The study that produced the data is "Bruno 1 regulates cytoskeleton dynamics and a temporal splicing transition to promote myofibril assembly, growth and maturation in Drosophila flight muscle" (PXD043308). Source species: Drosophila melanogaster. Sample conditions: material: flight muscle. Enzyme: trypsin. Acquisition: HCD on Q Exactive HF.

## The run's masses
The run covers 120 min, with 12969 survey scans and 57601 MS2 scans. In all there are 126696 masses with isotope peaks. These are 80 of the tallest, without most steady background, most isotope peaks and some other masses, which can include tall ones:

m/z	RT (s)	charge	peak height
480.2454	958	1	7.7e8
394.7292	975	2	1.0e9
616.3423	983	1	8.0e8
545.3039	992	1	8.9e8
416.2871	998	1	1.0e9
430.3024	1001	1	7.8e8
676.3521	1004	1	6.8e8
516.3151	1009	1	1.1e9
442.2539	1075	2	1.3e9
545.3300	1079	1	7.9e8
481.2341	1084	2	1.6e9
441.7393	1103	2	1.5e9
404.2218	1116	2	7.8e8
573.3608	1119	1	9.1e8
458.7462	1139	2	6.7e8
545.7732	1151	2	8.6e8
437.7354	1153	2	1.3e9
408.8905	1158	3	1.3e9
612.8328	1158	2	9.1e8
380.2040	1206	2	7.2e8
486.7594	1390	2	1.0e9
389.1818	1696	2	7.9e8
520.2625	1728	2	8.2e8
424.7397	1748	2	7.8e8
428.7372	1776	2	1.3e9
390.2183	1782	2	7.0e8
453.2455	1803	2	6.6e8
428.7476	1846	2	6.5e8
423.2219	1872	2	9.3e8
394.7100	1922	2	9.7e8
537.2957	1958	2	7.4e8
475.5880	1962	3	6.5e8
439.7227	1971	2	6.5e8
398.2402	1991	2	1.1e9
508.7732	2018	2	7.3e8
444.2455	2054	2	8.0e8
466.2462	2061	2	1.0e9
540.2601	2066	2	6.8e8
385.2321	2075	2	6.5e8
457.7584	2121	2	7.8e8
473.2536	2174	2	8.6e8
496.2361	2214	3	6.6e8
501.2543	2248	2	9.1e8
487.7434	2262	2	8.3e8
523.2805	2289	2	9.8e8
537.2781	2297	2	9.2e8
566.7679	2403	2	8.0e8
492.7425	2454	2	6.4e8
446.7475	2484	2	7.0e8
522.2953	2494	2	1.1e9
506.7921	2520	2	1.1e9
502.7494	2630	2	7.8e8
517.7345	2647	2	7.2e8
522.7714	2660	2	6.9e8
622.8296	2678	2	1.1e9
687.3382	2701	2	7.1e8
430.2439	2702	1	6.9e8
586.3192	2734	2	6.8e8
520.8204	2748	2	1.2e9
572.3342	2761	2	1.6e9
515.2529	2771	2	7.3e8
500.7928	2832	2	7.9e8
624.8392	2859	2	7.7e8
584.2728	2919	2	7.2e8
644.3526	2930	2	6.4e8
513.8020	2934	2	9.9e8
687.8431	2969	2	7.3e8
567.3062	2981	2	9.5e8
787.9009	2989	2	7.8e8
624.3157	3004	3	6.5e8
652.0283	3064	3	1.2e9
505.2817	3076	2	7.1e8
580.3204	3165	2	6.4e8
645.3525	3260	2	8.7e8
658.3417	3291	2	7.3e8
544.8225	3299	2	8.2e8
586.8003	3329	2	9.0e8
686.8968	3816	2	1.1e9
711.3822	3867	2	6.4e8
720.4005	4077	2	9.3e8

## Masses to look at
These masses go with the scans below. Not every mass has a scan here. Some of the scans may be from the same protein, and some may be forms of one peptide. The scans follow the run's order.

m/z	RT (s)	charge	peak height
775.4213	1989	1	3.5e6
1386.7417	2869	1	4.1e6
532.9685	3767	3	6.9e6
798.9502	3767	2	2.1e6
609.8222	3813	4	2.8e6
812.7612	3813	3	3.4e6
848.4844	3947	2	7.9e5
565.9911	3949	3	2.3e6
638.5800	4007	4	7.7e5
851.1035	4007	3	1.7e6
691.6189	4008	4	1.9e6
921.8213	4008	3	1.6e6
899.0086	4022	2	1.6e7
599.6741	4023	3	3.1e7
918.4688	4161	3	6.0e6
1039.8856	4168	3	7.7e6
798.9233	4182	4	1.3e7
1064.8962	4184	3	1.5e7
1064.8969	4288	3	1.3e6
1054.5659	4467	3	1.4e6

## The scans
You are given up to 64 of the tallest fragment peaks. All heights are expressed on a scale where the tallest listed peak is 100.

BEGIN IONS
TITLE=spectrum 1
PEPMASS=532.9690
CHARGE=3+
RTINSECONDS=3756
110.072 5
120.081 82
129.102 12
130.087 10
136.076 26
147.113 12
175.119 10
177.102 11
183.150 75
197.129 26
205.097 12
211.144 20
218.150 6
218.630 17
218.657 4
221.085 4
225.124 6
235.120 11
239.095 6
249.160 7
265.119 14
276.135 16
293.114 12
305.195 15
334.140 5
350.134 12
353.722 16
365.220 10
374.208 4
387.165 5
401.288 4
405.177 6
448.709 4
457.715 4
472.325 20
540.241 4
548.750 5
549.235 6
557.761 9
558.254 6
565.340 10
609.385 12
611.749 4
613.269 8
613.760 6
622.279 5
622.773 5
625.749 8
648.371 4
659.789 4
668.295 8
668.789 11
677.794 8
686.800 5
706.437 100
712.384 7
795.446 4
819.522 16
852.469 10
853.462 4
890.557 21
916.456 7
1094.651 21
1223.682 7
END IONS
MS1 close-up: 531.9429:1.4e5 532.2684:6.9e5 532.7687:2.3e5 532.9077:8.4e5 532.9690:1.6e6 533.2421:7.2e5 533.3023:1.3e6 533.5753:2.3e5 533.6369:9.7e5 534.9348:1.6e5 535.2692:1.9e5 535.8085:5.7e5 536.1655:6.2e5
Match: PIYEGFALPHAILR (99%)
Protein: Actin, indirect flight muscle (Act88F, P83967)
Identified fragments:
110.07 → imm(H)
120.08 → imm(F)
136.08 → imm(Y)
175.12 → y1
177.10 → GF-CO internal
183.15 → a2
205.10 → GF internal
211.14 → b2
235.12 → PH internal
265.12 → YE-CO internal
276.14 → GFA internal
293.11 → YE internal
305.20 → y5++
334.14 → EGF internal
350.13 → YEG internal
353.72 → y6++
374.21 → b3
401.29 → y3
405.18 → EGFA internal
472.33 → y4
609.39 → y5
706.44 → y6
819.52 → y7
890.56 → y8
1094.65 → y10
1223.68 → y11

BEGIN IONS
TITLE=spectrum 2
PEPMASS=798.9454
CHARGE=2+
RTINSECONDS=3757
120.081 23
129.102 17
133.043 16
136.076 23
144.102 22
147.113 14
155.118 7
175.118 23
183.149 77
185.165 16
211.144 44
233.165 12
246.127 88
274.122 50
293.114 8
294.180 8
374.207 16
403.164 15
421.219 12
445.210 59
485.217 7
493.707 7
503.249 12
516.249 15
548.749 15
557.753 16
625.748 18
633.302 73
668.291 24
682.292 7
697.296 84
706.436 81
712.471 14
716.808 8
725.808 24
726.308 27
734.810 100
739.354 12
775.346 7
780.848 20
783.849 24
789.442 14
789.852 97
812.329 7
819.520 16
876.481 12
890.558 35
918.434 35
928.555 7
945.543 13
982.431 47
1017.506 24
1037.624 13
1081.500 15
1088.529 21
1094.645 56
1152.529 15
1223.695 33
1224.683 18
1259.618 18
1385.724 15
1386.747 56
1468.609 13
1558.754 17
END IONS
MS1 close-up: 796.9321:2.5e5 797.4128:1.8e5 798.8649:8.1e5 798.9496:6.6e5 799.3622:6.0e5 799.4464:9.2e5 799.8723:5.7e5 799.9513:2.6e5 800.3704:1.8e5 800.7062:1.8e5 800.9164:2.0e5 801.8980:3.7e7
The same neutral mass as scan 1, in a different charge state and at about the same time. Recurring here: scan 1's b2, b3, y1, y6, y7, y8, y10 and y11.
Match: PIYEGFALPHAILR (99%)
Protein: Actin, indirect flight muscle (Act88F, P83967)
Identified fragments:
120.08 → imm(F)
136.08 → imm(Y)
175.12 → y1
183.15 → a2
211.14 → b2
374.21 → b3
503.25 → b4
706.44 → y6
819.52 → y7
890.56 → y8
1037.62 → y9
1094.65 → y10
1223.70 → y11
1386.75 → y12

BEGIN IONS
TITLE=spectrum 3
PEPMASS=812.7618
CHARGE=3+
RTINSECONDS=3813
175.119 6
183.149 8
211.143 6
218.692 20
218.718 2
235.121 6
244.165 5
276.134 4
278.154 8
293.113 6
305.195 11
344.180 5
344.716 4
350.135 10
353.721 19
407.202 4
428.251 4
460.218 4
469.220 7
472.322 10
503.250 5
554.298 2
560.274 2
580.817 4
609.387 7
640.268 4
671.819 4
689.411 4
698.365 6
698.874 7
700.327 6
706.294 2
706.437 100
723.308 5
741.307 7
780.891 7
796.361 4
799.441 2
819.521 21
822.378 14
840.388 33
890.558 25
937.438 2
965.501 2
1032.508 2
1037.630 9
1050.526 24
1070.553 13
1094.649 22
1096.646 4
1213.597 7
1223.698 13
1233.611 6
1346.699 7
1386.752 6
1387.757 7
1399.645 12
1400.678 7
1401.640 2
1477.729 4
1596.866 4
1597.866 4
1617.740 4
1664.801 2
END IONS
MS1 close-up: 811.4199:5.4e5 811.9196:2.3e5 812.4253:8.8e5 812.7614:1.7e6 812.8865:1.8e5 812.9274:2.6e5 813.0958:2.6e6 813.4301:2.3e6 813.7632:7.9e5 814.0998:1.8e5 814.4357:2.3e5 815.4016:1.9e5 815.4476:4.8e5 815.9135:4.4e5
Relative to scan 1, the neutral mass is about 839.38 Da heavier. The peaks in common include that scan's y5, y5++, y6, y6++, y7, y8, y10 and y11. Moved by the same mass: that scan's b2 to 1050.53 (b11 here), b3 to 1213.60 (b12 here).
Match: SGDGVSHTVPIYEGFALPHAILR (99%)
Protein: Actin, indirect flight muscle (Act88F, P83967)
Identified fragments:
175.12 → y1
183.15 → PI-CO internal
211.14 → PI internal
235.12 → PH internal
276.13 → GFA internal
293.11 → YE internal
305.20 → y5++
350.14 → YEG internal
353.72 → y6++
460.22 → b10-H2O++
469.22 → b10++
472.32 → y4
503.25 → PIYE internal
560.27 → PIYEG internal
609.39 → y5
640.27 → b7
671.82 → b13++
689.41 → y6-NH3
700.33 → b14++
706.44 → y6
723.31 → b8-H2O
741.31 → b8
819.52 → y7
822.38 → b9-H2O
840.39 → b9
890.56 → y8
937.44 → b10
1032.51 → b11-H2O
1037.63 → y9
1050.53 → b11
1094.65 → y10
1213.60 → b12
1223.70 → y11
1386.75 → y12
1387.76 → y12 M+1
1399.65 → b14
1596.87 → y14
1597.87 → y14 M+1
1617.74 → b16

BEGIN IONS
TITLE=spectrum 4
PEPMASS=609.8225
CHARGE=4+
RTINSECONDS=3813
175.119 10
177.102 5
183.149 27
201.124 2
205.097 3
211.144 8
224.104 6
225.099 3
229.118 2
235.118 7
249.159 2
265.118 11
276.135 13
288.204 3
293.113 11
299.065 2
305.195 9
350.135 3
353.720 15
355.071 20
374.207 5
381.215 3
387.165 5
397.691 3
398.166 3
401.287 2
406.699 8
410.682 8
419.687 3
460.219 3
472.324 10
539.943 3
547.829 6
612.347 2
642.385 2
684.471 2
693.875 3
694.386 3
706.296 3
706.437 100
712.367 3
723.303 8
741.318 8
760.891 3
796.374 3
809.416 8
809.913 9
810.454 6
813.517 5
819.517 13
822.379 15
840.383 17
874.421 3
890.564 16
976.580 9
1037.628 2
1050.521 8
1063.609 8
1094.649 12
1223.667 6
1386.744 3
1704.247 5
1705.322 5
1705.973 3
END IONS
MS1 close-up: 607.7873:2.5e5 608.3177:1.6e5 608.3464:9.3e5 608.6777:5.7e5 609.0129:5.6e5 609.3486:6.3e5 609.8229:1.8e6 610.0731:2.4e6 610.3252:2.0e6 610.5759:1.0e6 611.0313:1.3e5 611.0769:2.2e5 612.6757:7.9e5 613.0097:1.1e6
Same neutral mass as scan 3, at another charge and at about the same time. The peaks in common include that scan's y5++, y6, y6++, y7, y8, y9, y10 and y12.
Match: SGDGVSHTVPIYEGFALPHAILR (99%)
Protein: Actin, indirect flight muscle (Act88F, P83967)
Identified fragments:
175.12 → y1
177.10 → GF-CO internal
183.15 → PI-CO internal
201.12 → TV internal
205.10 → GF internal
211.14 → PI internal
225.10 → SH internal
235.12 → PH internal
265.12 → YE-CO internal
276.14 → GFA internal
288.20 → y2
293.11 → YE internal
305.20 → y5++
350.14 → YEG internal
353.72 → y6++
374.21 → PIY internal
398.17 → b5-H2O
401.29 → y3
460.22 → b10-H2O++
472.32 → y4
547.83 → y10++
612.35 → y11++
693.88 → y12++
706.44 → y6
723.30 → b8-H2O
741.32 → b8
819.52 → y7
822.38 → b9-H2O
840.38 → b9
890.56 → y8
1037.63 → y9
1050.52 → b11
1094.65 → y10
1386.74 → y12

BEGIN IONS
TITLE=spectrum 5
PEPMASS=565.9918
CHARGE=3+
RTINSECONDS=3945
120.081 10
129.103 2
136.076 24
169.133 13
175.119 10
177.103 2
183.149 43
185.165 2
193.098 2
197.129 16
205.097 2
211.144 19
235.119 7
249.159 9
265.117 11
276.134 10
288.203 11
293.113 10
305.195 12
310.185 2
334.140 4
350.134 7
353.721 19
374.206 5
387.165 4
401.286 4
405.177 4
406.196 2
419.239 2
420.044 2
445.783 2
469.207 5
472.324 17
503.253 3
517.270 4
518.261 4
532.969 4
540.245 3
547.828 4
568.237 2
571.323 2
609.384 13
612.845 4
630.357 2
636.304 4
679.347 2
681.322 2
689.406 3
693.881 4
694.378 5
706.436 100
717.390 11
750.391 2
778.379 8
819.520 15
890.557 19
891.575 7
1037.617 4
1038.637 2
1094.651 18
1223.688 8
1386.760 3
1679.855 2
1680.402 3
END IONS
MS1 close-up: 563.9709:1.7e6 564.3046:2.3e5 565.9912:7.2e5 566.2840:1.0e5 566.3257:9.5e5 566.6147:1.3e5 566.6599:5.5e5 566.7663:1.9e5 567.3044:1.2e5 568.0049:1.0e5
Against scan 1, the neutral mass is about 99.07 Da heavier. Recurring here: that scan's y5, y5++, y6, y6++, y7, y8, y10 and y11.
Match: VPIYEGFALPHAILR (99%)
Protein: Actin, indirect flight muscle (Act88F, P83967)
Identified fragments:
120.08 → imm(F)
136.08 → imm(Y)
169.13 → a2
175.12 → y1
177.10 → GF-CO internal
183.15 → PI-CO internal
197.13 → b2
205.10 → GF internal
211.14 → PI internal
235.12 → PH internal
265.12 → YE-CO internal
276.13 → GFA internal
288.20 → y2
293.11 → YE internal
305.20 → y5++
334.14 → EGF internal
350.13 → YEG internal
353.72 → y6++
374.21 → PIY internal
401.29 → y3
405.18 → EGFA internal
406.20 → IYE internal
419.24 → ALPH internal
445.78 → y8++
472.32 → y4
503.25 → PIYE internal
532.97 → y14+++
547.83 → y10++
609.38 → y5
689.41 → y6-NH3
693.88 → y12++
694.38 → y12++ M+1
706.44 → y6
819.52 → y7
890.56 → y8
1037.62 → y9
1094.65 → y10
1223.69 → y11
1386.76 → y12

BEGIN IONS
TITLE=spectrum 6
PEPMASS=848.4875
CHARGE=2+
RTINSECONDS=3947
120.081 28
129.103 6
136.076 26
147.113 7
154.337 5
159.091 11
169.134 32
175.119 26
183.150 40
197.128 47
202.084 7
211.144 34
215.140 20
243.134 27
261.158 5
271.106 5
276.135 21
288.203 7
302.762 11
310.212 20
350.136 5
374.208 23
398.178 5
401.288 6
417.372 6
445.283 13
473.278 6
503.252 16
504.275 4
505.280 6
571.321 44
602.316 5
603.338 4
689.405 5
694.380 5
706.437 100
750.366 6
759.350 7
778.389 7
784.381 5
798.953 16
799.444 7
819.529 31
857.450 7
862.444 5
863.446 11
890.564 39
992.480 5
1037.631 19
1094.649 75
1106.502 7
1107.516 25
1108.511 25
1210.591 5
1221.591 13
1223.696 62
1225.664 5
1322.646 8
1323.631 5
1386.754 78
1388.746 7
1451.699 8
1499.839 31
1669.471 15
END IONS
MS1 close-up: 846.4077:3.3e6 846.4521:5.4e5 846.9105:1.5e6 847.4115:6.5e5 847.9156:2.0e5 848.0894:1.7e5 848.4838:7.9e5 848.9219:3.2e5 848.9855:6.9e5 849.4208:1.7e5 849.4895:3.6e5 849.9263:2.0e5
The same neutral mass as scan 5, in a different charge state and at about the same time. The peaks in common include scan 5's y3, y6, y7, y8, y9, y10, y11 and y12.
Match: VPIYEGFALPHAILR (99%)
Protein: Actin, indirect flight muscle (Act88F, P83967)
Identified fragments:
120.08 → imm(F)
136.08 → imm(Y)
169.13 → a2
175.12 → y1
183.15 → PI-CO internal
197.13 → b2
211.14 → PI internal
276.14 → GFA internal
288.20 → y2
310.21 → b3
350.14 → YEG internal
374.21 → PIY internal
401.29 → y3
445.28 → a4
473.28 → b4
503.25 → PIYE internal
602.32 → b5
603.34 → y11-H2O++
689.41 → y6-NH3
706.44 → y6
798.95 → y14++
819.53 → y7
890.56 → y8
1037.63 → y9
1094.65 → y10
1223.70 → y11
1386.75 → y12
1499.84 → y13

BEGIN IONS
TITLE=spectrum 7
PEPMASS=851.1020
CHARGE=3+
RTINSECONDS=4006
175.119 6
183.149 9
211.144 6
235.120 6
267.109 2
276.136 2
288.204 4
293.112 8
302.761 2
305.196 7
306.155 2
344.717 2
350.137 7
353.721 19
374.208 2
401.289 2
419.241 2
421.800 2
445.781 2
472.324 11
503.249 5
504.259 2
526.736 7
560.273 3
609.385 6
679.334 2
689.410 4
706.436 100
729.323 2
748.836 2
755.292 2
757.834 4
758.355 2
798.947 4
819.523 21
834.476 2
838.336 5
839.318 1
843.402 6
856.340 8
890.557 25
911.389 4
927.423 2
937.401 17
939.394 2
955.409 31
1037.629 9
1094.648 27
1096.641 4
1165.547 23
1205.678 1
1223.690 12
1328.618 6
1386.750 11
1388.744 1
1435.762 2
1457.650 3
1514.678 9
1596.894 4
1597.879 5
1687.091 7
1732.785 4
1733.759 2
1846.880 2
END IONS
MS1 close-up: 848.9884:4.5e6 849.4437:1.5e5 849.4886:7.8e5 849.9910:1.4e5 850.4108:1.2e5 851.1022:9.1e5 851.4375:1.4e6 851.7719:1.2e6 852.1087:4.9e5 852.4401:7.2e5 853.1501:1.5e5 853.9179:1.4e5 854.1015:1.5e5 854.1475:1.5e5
Compared with scan 3, this peptide measures about 115.02 Da heavier. Recurring here: that scan's y6++, y7, y8, y9, y10, y11, y12 and y14. Moved by the same mass, divided by the ion's charge: that scan's b7 to 755.29 (b8 here), b8 to 856.34 (b9 here), b9 to 955.41 (b10 here), b10++ to 526.74 (b11++ here), b11 to 1165.55 (b12 here).
Match: DSGDGVSHTVPIYEGFALPHAILR (99%)
Protein: Actin, indirect flight muscle (Act88F, P83967)
Identified fragments:
175.12 → y1
183.15 → PI-CO internal
211.14 → PI internal
235.12 → PH internal
276.14 → GFA internal
288.20 → y2
293.11 → YE internal
305.20 → y5++
306.16 → PHA internal
350.14 → YEG internal
353.72 → y6++
374.21 → PIY internal
401.29 → y3
419.24 → ALPH internal
445.78 → y8++
472.32 → y4
503.25 → PIYE internal
526.74 → b11++
560.27 → PIYEG internal
609.39 → y5
689.41 → y6-NH3
706.44 → y6
729.32 → b14++
748.84 → b15-H2O++
755.29 → b8
757.83 → b15++
798.95 → y14++
819.52 → y7
838.34 → b9-H2O
856.34 → b9
890.56 → y8
927.42 → a10
937.40 → b10-H2O
955.41 → b10
1037.63 → y9
1094.65 → y10
1165.55 → b12
1205.68 → y11-H2O
1223.69 → y11
1328.62 → b13
1386.75 → y12
1457.65 → b14
1514.68 → b15
1596.89 → y14
1732.79 → b17

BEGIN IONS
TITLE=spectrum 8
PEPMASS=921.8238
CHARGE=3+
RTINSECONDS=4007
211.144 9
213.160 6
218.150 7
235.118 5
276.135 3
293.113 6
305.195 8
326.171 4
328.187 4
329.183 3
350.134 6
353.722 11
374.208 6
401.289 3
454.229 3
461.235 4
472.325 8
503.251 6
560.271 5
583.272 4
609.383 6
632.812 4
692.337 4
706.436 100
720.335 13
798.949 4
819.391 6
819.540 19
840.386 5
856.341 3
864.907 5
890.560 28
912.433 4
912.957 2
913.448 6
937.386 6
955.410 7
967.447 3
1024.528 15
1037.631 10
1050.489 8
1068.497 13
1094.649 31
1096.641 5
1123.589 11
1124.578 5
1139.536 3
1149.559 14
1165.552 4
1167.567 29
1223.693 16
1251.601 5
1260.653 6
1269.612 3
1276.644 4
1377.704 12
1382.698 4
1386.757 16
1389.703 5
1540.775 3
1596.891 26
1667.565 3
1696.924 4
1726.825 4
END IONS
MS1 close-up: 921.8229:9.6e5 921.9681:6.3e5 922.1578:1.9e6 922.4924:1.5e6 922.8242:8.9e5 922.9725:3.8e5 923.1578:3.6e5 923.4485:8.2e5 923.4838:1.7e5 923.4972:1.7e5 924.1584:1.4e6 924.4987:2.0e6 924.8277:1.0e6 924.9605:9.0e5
Compared with scan 7, this peptide measures about 212.17 Da heavier. The two peak together, so the shorter may have broken off the longer in the ion source. Shared peaks include that scan's y6++, y8, y9, y10, y11, y12, y14 and y14++. Moved by the same mass, divided by the ion's charge: scan 7's b8 to 967.45 (b10 here), b9 to 1068.50 (b11 here), b10 to 1167.57 (b12 here), b11++ to 632.81 (b13++ here), b12 to 1377.70 (b14 here).
Match: VLDSGDGVSHTVPIYEGFALPHAILR (99%)
Protein: Actin, indirect flight muscle (Act88F, P83967)
Identified fragments:
211.14 → PI internal
213.16 → b2
235.12 → PH internal
276.14 → GFA internal
293.11 → YE internal
305.20 → y5++
328.19 → b3
350.13 → YEG internal
353.72 → y6++
374.21 → PIY internal
401.29 → y3
454.23 → b5-H2O
472.33 → y4
503.25 → PIYE internal
560.27 → PIYEG internal
609.38 → y5
632.81 → b13++
706.44 → y6
798.95 → y14++
890.56 → y8
967.45 → b10
1037.63 → y9
1050.49 → b11-H2O
1068.50 → b11
1094.65 → y10
1149.56 → b12-H2O
1167.57 → b12
1223.69 → y11
1377.70 → b14
1386.76 → y12
1540.78 → b15
1596.89 → y14
1726.83 → b17

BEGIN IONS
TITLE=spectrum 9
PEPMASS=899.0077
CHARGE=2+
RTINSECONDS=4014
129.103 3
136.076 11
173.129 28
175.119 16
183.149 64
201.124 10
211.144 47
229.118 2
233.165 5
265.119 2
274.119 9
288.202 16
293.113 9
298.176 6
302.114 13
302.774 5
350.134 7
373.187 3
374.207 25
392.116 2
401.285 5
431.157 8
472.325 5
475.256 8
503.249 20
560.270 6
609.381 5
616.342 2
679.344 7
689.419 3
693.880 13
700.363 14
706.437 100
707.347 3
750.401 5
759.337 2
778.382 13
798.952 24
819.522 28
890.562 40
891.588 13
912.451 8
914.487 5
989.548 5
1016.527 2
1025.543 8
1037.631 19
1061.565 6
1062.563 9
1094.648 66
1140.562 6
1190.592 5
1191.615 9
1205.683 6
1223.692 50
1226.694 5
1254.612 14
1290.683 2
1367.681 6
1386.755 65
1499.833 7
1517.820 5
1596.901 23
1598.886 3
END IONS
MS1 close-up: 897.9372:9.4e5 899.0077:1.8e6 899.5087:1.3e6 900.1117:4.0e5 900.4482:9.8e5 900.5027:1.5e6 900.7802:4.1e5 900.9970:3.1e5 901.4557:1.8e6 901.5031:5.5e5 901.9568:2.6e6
Compared with scan 6, this peptide measures about 101.04 Da heavier. Recurring here: scan 6's y7, y8, y9, y10, y11, y12, y13 and y14++. Moved by the same mass: scan 6's b2 to 298.18 (b3 here).
Match: TVPIYEGFALPHAILR (99%)
Protein: Actin, indirect flight muscle (Act88F, P83967)
Identified fragments:
136.08 → imm(Y)
173.13 → a2
175.12 → y1
183.15 → PI-CO internal
201.12 → b2
211.14 → PI internal
265.12 → YE-CO internal
288.20 → y2
293.11 → YE internal
298.18 → b3
350.13 → YEG internal
374.21 → PIY internal
401.29 → y3
472.33 → y4
503.25 → PIYE internal
560.27 → PIYEG internal
609.38 → y5
689.42 → y6-NH3
693.88 → y12++
706.44 → y6
798.95 → y14++
819.52 → y7
890.56 → y8
1037.63 → y9
1094.65 → y10
1205.68 → y11-H2O
1223.69 → y11
1386.76 → y12
1499.83 → y13
1596.90 → y14

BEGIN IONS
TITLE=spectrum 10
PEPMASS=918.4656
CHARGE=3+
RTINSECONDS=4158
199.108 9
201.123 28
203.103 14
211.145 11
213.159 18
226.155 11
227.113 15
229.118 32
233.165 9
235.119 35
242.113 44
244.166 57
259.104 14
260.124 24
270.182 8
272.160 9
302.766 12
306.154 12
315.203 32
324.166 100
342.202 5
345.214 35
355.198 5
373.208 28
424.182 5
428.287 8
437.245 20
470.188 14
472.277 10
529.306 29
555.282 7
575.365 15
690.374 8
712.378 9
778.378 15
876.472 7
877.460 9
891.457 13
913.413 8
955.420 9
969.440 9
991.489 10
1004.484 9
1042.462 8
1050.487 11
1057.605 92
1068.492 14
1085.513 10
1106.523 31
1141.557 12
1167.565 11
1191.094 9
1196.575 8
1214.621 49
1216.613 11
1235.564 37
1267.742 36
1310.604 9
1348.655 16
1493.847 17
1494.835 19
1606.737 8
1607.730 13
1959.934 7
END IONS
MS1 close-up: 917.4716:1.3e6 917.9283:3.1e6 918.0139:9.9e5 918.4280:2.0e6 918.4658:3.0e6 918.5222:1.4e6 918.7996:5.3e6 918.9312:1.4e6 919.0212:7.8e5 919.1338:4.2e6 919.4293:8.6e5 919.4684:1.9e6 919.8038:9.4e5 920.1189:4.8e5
Match: TTGIVLDSGDGVSHTVPIYEGFALPHA (90%)
Protein: Actin, indirect flight muscle (Act88F, P83967)
Identified fragments:
203.10 → b2
227.11 → y2
242.11 → b3-H2O
260.12 → b3
270.18 → GIV internal
272.16 → TGI internal
306.15 → y3-H2O
324.17 → y3
345.21 → a4
355.20 → b4-H2O
373.21 → b4
472.28 → b5
712.38 → y7
1004.48 → y9
1141.56 → y22++
1191.09 → y23++
1214.62 → y11

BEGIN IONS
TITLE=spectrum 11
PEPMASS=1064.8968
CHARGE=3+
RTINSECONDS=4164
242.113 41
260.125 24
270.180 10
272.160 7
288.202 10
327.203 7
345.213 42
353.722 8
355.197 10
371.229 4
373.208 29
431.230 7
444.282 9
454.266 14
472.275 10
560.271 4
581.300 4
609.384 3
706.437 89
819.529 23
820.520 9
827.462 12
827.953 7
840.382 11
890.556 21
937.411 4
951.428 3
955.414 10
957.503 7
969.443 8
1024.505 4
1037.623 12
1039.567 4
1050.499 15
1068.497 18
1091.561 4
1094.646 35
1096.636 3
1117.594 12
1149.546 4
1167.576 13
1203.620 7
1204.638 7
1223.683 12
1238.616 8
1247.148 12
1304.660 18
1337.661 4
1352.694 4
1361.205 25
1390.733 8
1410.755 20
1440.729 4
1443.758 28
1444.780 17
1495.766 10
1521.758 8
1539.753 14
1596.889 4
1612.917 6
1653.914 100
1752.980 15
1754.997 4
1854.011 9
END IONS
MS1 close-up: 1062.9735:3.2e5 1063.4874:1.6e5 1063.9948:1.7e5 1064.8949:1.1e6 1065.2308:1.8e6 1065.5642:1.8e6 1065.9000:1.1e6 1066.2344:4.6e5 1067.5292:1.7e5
Match: TTGIVLDSGDGVSHTVPIYE(+57.02)GFALPHAILR (40%); or something unlisted (60%)
Protein: Actin, indirect flight muscle (Act88F, P83967), if the peptide is right
Identified fragments:
242.11 → b3-H2O
260.13 → b3
270.18 → GIV internal
272.16 → TGI internal
288.20 → y2
345.21 → y6-NH3++
353.72 → y6++
355.20 → b4-H2O
371.23 → TGIV internal
373.21 → b4
444.28 → a5
454.27 → b5-H2O
472.28 → b5
560.27 → PIYE(+57.02) internal
609.38 → y5
706.44 → y6
819.53 → y7
827.46 → y14++
890.56 → y8
1037.62 → y9
1039.57 → y18++
1094.65 → y10
1117.59 → y20++
1203.62 → y22++
1238.62 → y23-NH3++
1247.15 → y23++
1304.66 → y24++
1352.69 → y25-NH3++
1361.21 → b26++
1410.76 → y26++
1443.76 → y12
1495.77 → y28++
1521.76 → b16-H2O
1539.75 → b16
1653.91 → y14
1752.98 → y15
1854.01 → y16

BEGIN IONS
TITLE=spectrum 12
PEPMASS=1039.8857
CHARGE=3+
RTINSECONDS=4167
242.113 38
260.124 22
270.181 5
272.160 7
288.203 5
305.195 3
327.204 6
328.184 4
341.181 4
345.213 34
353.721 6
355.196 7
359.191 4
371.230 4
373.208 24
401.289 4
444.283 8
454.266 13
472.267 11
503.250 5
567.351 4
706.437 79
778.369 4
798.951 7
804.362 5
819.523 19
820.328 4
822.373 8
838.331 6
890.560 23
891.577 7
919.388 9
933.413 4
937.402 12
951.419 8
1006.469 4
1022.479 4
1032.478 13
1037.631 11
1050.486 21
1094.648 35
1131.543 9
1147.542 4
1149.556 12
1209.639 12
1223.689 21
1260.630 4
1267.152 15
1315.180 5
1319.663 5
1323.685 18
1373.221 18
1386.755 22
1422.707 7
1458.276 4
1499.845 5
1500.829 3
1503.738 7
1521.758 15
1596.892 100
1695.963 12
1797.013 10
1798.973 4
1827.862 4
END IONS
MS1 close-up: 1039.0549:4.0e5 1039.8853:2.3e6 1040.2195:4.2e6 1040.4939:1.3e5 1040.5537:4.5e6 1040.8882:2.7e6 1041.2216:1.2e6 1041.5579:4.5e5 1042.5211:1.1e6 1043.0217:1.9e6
Relative to scan 8, the neutral mass is about 354.19 Da heavier. Recurring here: scan 8's y6++, y8, y9, y10, y11, y12, y14 and y14++. Shifted by that mass: scan 8's b11 to 1422.71 (b15 here), b12 to 1521.76 (b16 here).
Match: TTGIVLDSGD(-18.01)GVSHTVPIYEGFALPHAILR (55%); or TTGIVLDSGDGVS(-18.01)HTVPIYEGFALPHAILR (15%); or TTGIVLDS(-18.01)GDGVSHTVPIYEGFALPHAILR (15%); or something unlisted (15%)
Protein: Actin, indirect flight muscle (Act88F, P83967), if the peptide is right
Identified fragments for the first candidate:
242.11 → b3-H2O
260.12 → b3
270.18 → GIV internal
272.16 → TGI internal
288.20 → y2
305.20 → y5++
345.21 → y6-NH3++
353.72 → y6++
355.20 → b4-H2O
371.23 → TGIV internal
373.21 → b4
401.29 → y3
454.27 → b5-H2O
503.25 → PIYE internal
567.35 → b6-H2O
706.44 → y6
798.95 → y14++
819.52 → y7
890.56 → y8
1037.63 → y9
1094.65 → y10
1209.64 → y23++
1223.69 → y11
1267.15 → y24++
1315.18 → y25-NH3++
1323.69 → b26++
1373.22 → y26++
1386.76 → y12
1422.71 → b15
1458.28 → y28++
1499.85 → y13
1503.74 → b16-H2O
1521.76 → b16
1596.89 → y14
1695.96 → y15
1797.01 → y16

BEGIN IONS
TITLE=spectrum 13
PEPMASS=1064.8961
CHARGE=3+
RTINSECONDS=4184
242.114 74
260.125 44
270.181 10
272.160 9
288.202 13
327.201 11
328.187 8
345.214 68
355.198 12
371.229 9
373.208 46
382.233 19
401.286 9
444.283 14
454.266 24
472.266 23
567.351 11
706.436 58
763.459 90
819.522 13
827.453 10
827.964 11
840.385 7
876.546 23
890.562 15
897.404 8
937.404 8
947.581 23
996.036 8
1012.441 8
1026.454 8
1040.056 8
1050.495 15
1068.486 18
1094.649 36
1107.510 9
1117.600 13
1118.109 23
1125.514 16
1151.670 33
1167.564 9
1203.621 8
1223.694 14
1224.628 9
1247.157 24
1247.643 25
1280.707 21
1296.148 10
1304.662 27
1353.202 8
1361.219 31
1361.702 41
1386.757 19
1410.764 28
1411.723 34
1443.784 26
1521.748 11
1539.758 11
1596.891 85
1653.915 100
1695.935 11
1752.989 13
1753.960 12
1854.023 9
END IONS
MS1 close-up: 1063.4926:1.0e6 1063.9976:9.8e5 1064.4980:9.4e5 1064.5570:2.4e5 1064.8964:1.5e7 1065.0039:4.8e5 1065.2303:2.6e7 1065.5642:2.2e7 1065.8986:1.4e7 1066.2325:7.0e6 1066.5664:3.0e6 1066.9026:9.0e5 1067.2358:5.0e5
Against scan 10, the neutral mass is about 439.29 Da heavier. Shared peaks include that scan's b3 and b4. Shifted by that mass, divided by the ion's charge: that scan's y3 to 763.46 (y6 here), y7 to 1151.67 (y10 here), y9 to 1443.78 (y12 here), y11 to 1653.92 (y14 here), y22++ to 1361.22 (y25++ here).
Match: TTGIVLDSGDGVSHTVPIYEGFALPH(+57.02)AILR (70%); or something unlisted (30%)
Protein: Actin, indirect flight muscle (Act88F, P83967), if the peptide is right
Identified fragments:
242.11 → b3-H2O
260.13 → b3
270.18 → GIV internal
272.16 → TGI internal
288.20 → y2
328.19 → VLD internal
345.21 → a4
355.20 → b4-H2O
371.23 → TGIV internal
373.21 → b4
382.23 → y6++
401.29 → y3
454.27 → b5-H2O
567.35 → b6-H2O
763.46 → y6
827.45 → y14++
876.55 → y7
947.58 → y8
996.04 → y17++
1094.65 → y9
1117.60 → y20++
1118.11 → y20++ M+1
1151.67 → y10
1203.62 → y22++
1247.16 → y23++
1280.71 → y11
1296.15 → y24-NH3++
1304.66 → y24++
1361.22 → y25++
1410.76 → y26++
1443.78 → y12
1521.75 → b16-H2O
1539.76 → b16
1653.92 → y14
1752.99 → y15
1854.02 → y16

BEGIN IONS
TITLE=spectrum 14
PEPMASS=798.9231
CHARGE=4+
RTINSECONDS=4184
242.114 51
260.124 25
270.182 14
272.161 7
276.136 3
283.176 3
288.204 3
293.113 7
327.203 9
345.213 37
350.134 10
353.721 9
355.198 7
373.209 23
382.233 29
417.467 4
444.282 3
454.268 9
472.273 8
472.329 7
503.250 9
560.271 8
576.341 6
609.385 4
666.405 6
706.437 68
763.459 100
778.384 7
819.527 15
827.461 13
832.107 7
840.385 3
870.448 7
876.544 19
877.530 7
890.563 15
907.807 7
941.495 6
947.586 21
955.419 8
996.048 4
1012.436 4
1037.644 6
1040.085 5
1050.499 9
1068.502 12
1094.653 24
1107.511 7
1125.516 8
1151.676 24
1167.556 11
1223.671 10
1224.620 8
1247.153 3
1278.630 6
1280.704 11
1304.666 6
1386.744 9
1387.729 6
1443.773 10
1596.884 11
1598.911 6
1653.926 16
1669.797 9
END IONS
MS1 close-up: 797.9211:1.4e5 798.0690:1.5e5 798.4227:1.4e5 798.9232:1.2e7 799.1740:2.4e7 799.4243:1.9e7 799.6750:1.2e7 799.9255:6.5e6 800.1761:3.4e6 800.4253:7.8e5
Against scan 10, the neutral mass is about 439.29 Da heavier. Shared peaks include that scan's b3, b4 and b5. Moved by the same mass: scan 10's y2 to 666.41 (y5 here), y3 to 763.46 (y6 here), y7 to 1151.68 (y10 here), y9 to 1443.77 (y12 here), y11 to 1653.93 (y14 here).
Match: TTGIVLDSGDGVSHTVPIYEGFALPH(+57.02)AILR (70%); or something unlisted (30%)
Protein: Actin, indirect flight muscle (Act88F, P83967), if the peptide is right
Identified fragments:
242.11 → b3-H2O
260.12 → b3
270.18 → GIV internal
272.16 → TGI internal
276.14 → GFA internal
288.20 → y2
293.11 → YE internal
345.21 → a4
350.13 → YEG internal
355.20 → b4-H2O
373.21 → b4
382.23 → y6++
444.28 → a5
454.27 → b5-H2O
472.27 → b5
472.33 → y4
503.25 → PIYE internal
560.27 → PIYEG internal
576.34 → y10++
666.41 → y5
763.46 → y6
827.46 → y14++
876.54 → y7
907.81 → y25+++
947.59 → y8
996.05 → y17++
1094.65 → y9
1151.68 → y10
1247.15 → y23++
1280.70 → y11
1304.67 → y24++
1443.77 → y12
1653.93 → y14

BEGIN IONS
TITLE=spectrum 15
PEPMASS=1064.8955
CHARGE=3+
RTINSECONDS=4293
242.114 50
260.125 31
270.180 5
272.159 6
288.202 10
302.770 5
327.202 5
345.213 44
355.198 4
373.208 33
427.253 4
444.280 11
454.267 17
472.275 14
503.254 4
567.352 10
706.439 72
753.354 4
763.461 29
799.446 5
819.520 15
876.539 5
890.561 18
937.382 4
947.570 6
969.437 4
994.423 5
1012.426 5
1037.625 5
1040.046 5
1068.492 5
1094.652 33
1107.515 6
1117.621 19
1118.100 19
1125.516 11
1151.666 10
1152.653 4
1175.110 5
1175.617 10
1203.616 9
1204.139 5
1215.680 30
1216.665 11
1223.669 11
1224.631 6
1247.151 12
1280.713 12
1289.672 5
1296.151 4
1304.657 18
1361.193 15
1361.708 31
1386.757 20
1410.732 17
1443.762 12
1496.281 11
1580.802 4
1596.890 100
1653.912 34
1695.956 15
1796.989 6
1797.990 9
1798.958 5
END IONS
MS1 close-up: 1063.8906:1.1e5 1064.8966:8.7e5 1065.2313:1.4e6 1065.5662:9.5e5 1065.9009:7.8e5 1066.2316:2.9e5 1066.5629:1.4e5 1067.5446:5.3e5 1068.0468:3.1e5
Against scan 8, the neutral mass is about 429.22 Da heavier. The peaks in common include that scan's y6, y8, y9, y10, y11, y12 and y14.
Match: TTGIVLDSGDGVSH(+57.02)TVPIYEGFALPHAILR (70%); or something unlisted (30%)
Protein: Actin, indirect flight muscle (Act88F, P83967), if the peptide is right
Identified fragments:
242.11 → b3-H2O
260.13 → b3
270.18 → GIV internal
272.16 → TGI internal
288.20 → y2
345.21 → y6-NH3++
355.20 → b4-H2O
373.21 → b4
444.28 → a5
454.27 → b5-H2O
472.28 → b5
503.25 → PIYE internal
567.35 → b6-H2O
706.44 → y6
819.52 → y7
890.56 → y8
1037.63 → y9
1094.65 → y10
1117.62 → y20++
1175.11 → y21++
1175.62 → y21++ M+1
1203.62 → y22++
1223.67 → y11
1247.15 → y23++
1296.15 → y24-NH3++
1304.66 → y24++
1361.19 → b26++
1386.76 → y12
1410.73 → y26++
1596.89 → y14
1695.96 → y15
1796.99 → y16
1797.99 → y16 M+1

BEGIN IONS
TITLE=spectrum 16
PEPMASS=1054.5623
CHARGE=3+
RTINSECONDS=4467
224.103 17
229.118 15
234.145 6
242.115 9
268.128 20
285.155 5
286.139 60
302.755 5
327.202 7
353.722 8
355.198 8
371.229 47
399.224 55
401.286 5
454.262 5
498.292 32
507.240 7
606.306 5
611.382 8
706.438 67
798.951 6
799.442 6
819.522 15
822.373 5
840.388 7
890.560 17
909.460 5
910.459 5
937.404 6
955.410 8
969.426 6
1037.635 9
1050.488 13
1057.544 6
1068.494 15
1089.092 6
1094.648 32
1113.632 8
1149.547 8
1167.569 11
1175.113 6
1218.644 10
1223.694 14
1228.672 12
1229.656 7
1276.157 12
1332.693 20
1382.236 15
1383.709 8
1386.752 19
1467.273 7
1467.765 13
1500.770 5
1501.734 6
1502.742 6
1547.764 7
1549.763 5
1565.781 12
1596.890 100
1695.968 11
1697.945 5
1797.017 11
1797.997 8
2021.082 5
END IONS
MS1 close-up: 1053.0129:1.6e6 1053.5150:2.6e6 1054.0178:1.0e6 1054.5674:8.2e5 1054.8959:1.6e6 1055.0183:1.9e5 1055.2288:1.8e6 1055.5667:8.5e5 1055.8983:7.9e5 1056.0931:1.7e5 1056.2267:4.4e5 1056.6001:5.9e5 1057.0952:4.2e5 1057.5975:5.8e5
Against scan 8, this peptide measures about 398.22 Da heavier. Shared peaks include that scan's y6++, y8, y9, y10, y11, y12, y14 and y14++. Shifted by that mass: that scan's b2 to 611.38 (b6 here), b12 to 1565.78 (b16 here).
Match: (+26.02)-TTGIVLDSGDGVSHTVPIYEGFALPHAILR (80%); or something unlisted (20%)
Protein: Actin, indirect flight muscle (Act88F, P83967), if the peptide is right
Identified fragments:
229.12 → b2
268.13 → b3-H2O
286.14 → b3
353.72 → y6++
371.23 → a4
399.22 → b4
401.29 → y3
498.29 → b5
611.38 → b6
706.44 → y6
798.95 → y14++
819.52 → y7
890.56 → y8
1037.64 → y9
1089.09 → y20++
1094.65 → y10
1175.11 → y22++
1218.64 → y23++
1223.69 → y11
1276.16 → y24++
1332.69 → y25++
1382.24 → y26++
1386.75 → y12
1467.27 → y28++
1467.77 → y28++ M+1
1547.76 → b16-H2O
1565.78 → b16
1596.89 → y14
1695.97 → y15
1797.02 → y16
2021.08 → y18

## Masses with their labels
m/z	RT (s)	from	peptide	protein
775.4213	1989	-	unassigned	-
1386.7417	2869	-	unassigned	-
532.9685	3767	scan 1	PIYEGFALPHAILR	Act88F
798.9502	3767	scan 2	PIYEGFALPHAILR	Act88F
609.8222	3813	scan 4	SGDGVSHTVPIYEGFALPHAILR	Act88F
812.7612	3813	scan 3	SGDGVSHTVPIYEGFALPHAILR	Act88F
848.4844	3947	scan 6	VPIYEGFALPHAILR	Act88F
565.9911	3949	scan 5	VPIYEGFALPHAILR	Act88F
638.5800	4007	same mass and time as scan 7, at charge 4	DSGDGVSHTVPIYEGFALPHAILR	Act88F
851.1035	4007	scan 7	DSGDGVSHTVPIYEGFALPHAILR	Act88F
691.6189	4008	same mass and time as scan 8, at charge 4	VLDSGDGVSHTVPIYEGFALPHAILR	Act88F
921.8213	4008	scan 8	VLDSGDGVSHTVPIYEGFALPHAILR	Act88F
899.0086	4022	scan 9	TVPIYEGFALPHAILR	Act88F
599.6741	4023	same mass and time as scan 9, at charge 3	TVPIYEGFALPHAILR	Act88F
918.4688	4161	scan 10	TTGIVLDSGDGVSHTVPIYEGFALPHA	Act88F
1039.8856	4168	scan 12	TTGIVLDSGD(-18.01)GVSHTVPIYEGFALPHAILR (uncertain)	Act88F, if the peptide is right
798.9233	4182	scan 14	TTGIVLDSGDGVSHTVPIYEGFALPH(+57.02)AILR (uncertain)	Act88F, if the peptide is right
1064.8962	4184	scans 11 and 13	TTGIVLDSGDGVSHTVPIYEGFALPH(+57.02)AILR (uncertain)	Act88F, if the peptide is right
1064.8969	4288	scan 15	TTGIVLDSGDGVSH(+57.02)TVPIYEGFALPHAILR (uncertain)	Act88F, if the peptide is right
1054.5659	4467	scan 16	(+26.02)-TTGIVLDSGDGVSHTVPIYEGFALPHAILR (uncertain)	Act88F, if the peptide is right

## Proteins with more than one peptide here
- Scans 1, 2, 3, 4, 5, 6, 7, 8, 9 and 10: 7 peptides of Actin, indirect flight muscle (Act88F, P83967). These scans cover residues 149-178 of its 376 residues. Scans 11, 12, 13, 14, 15 and 16 may belong here too.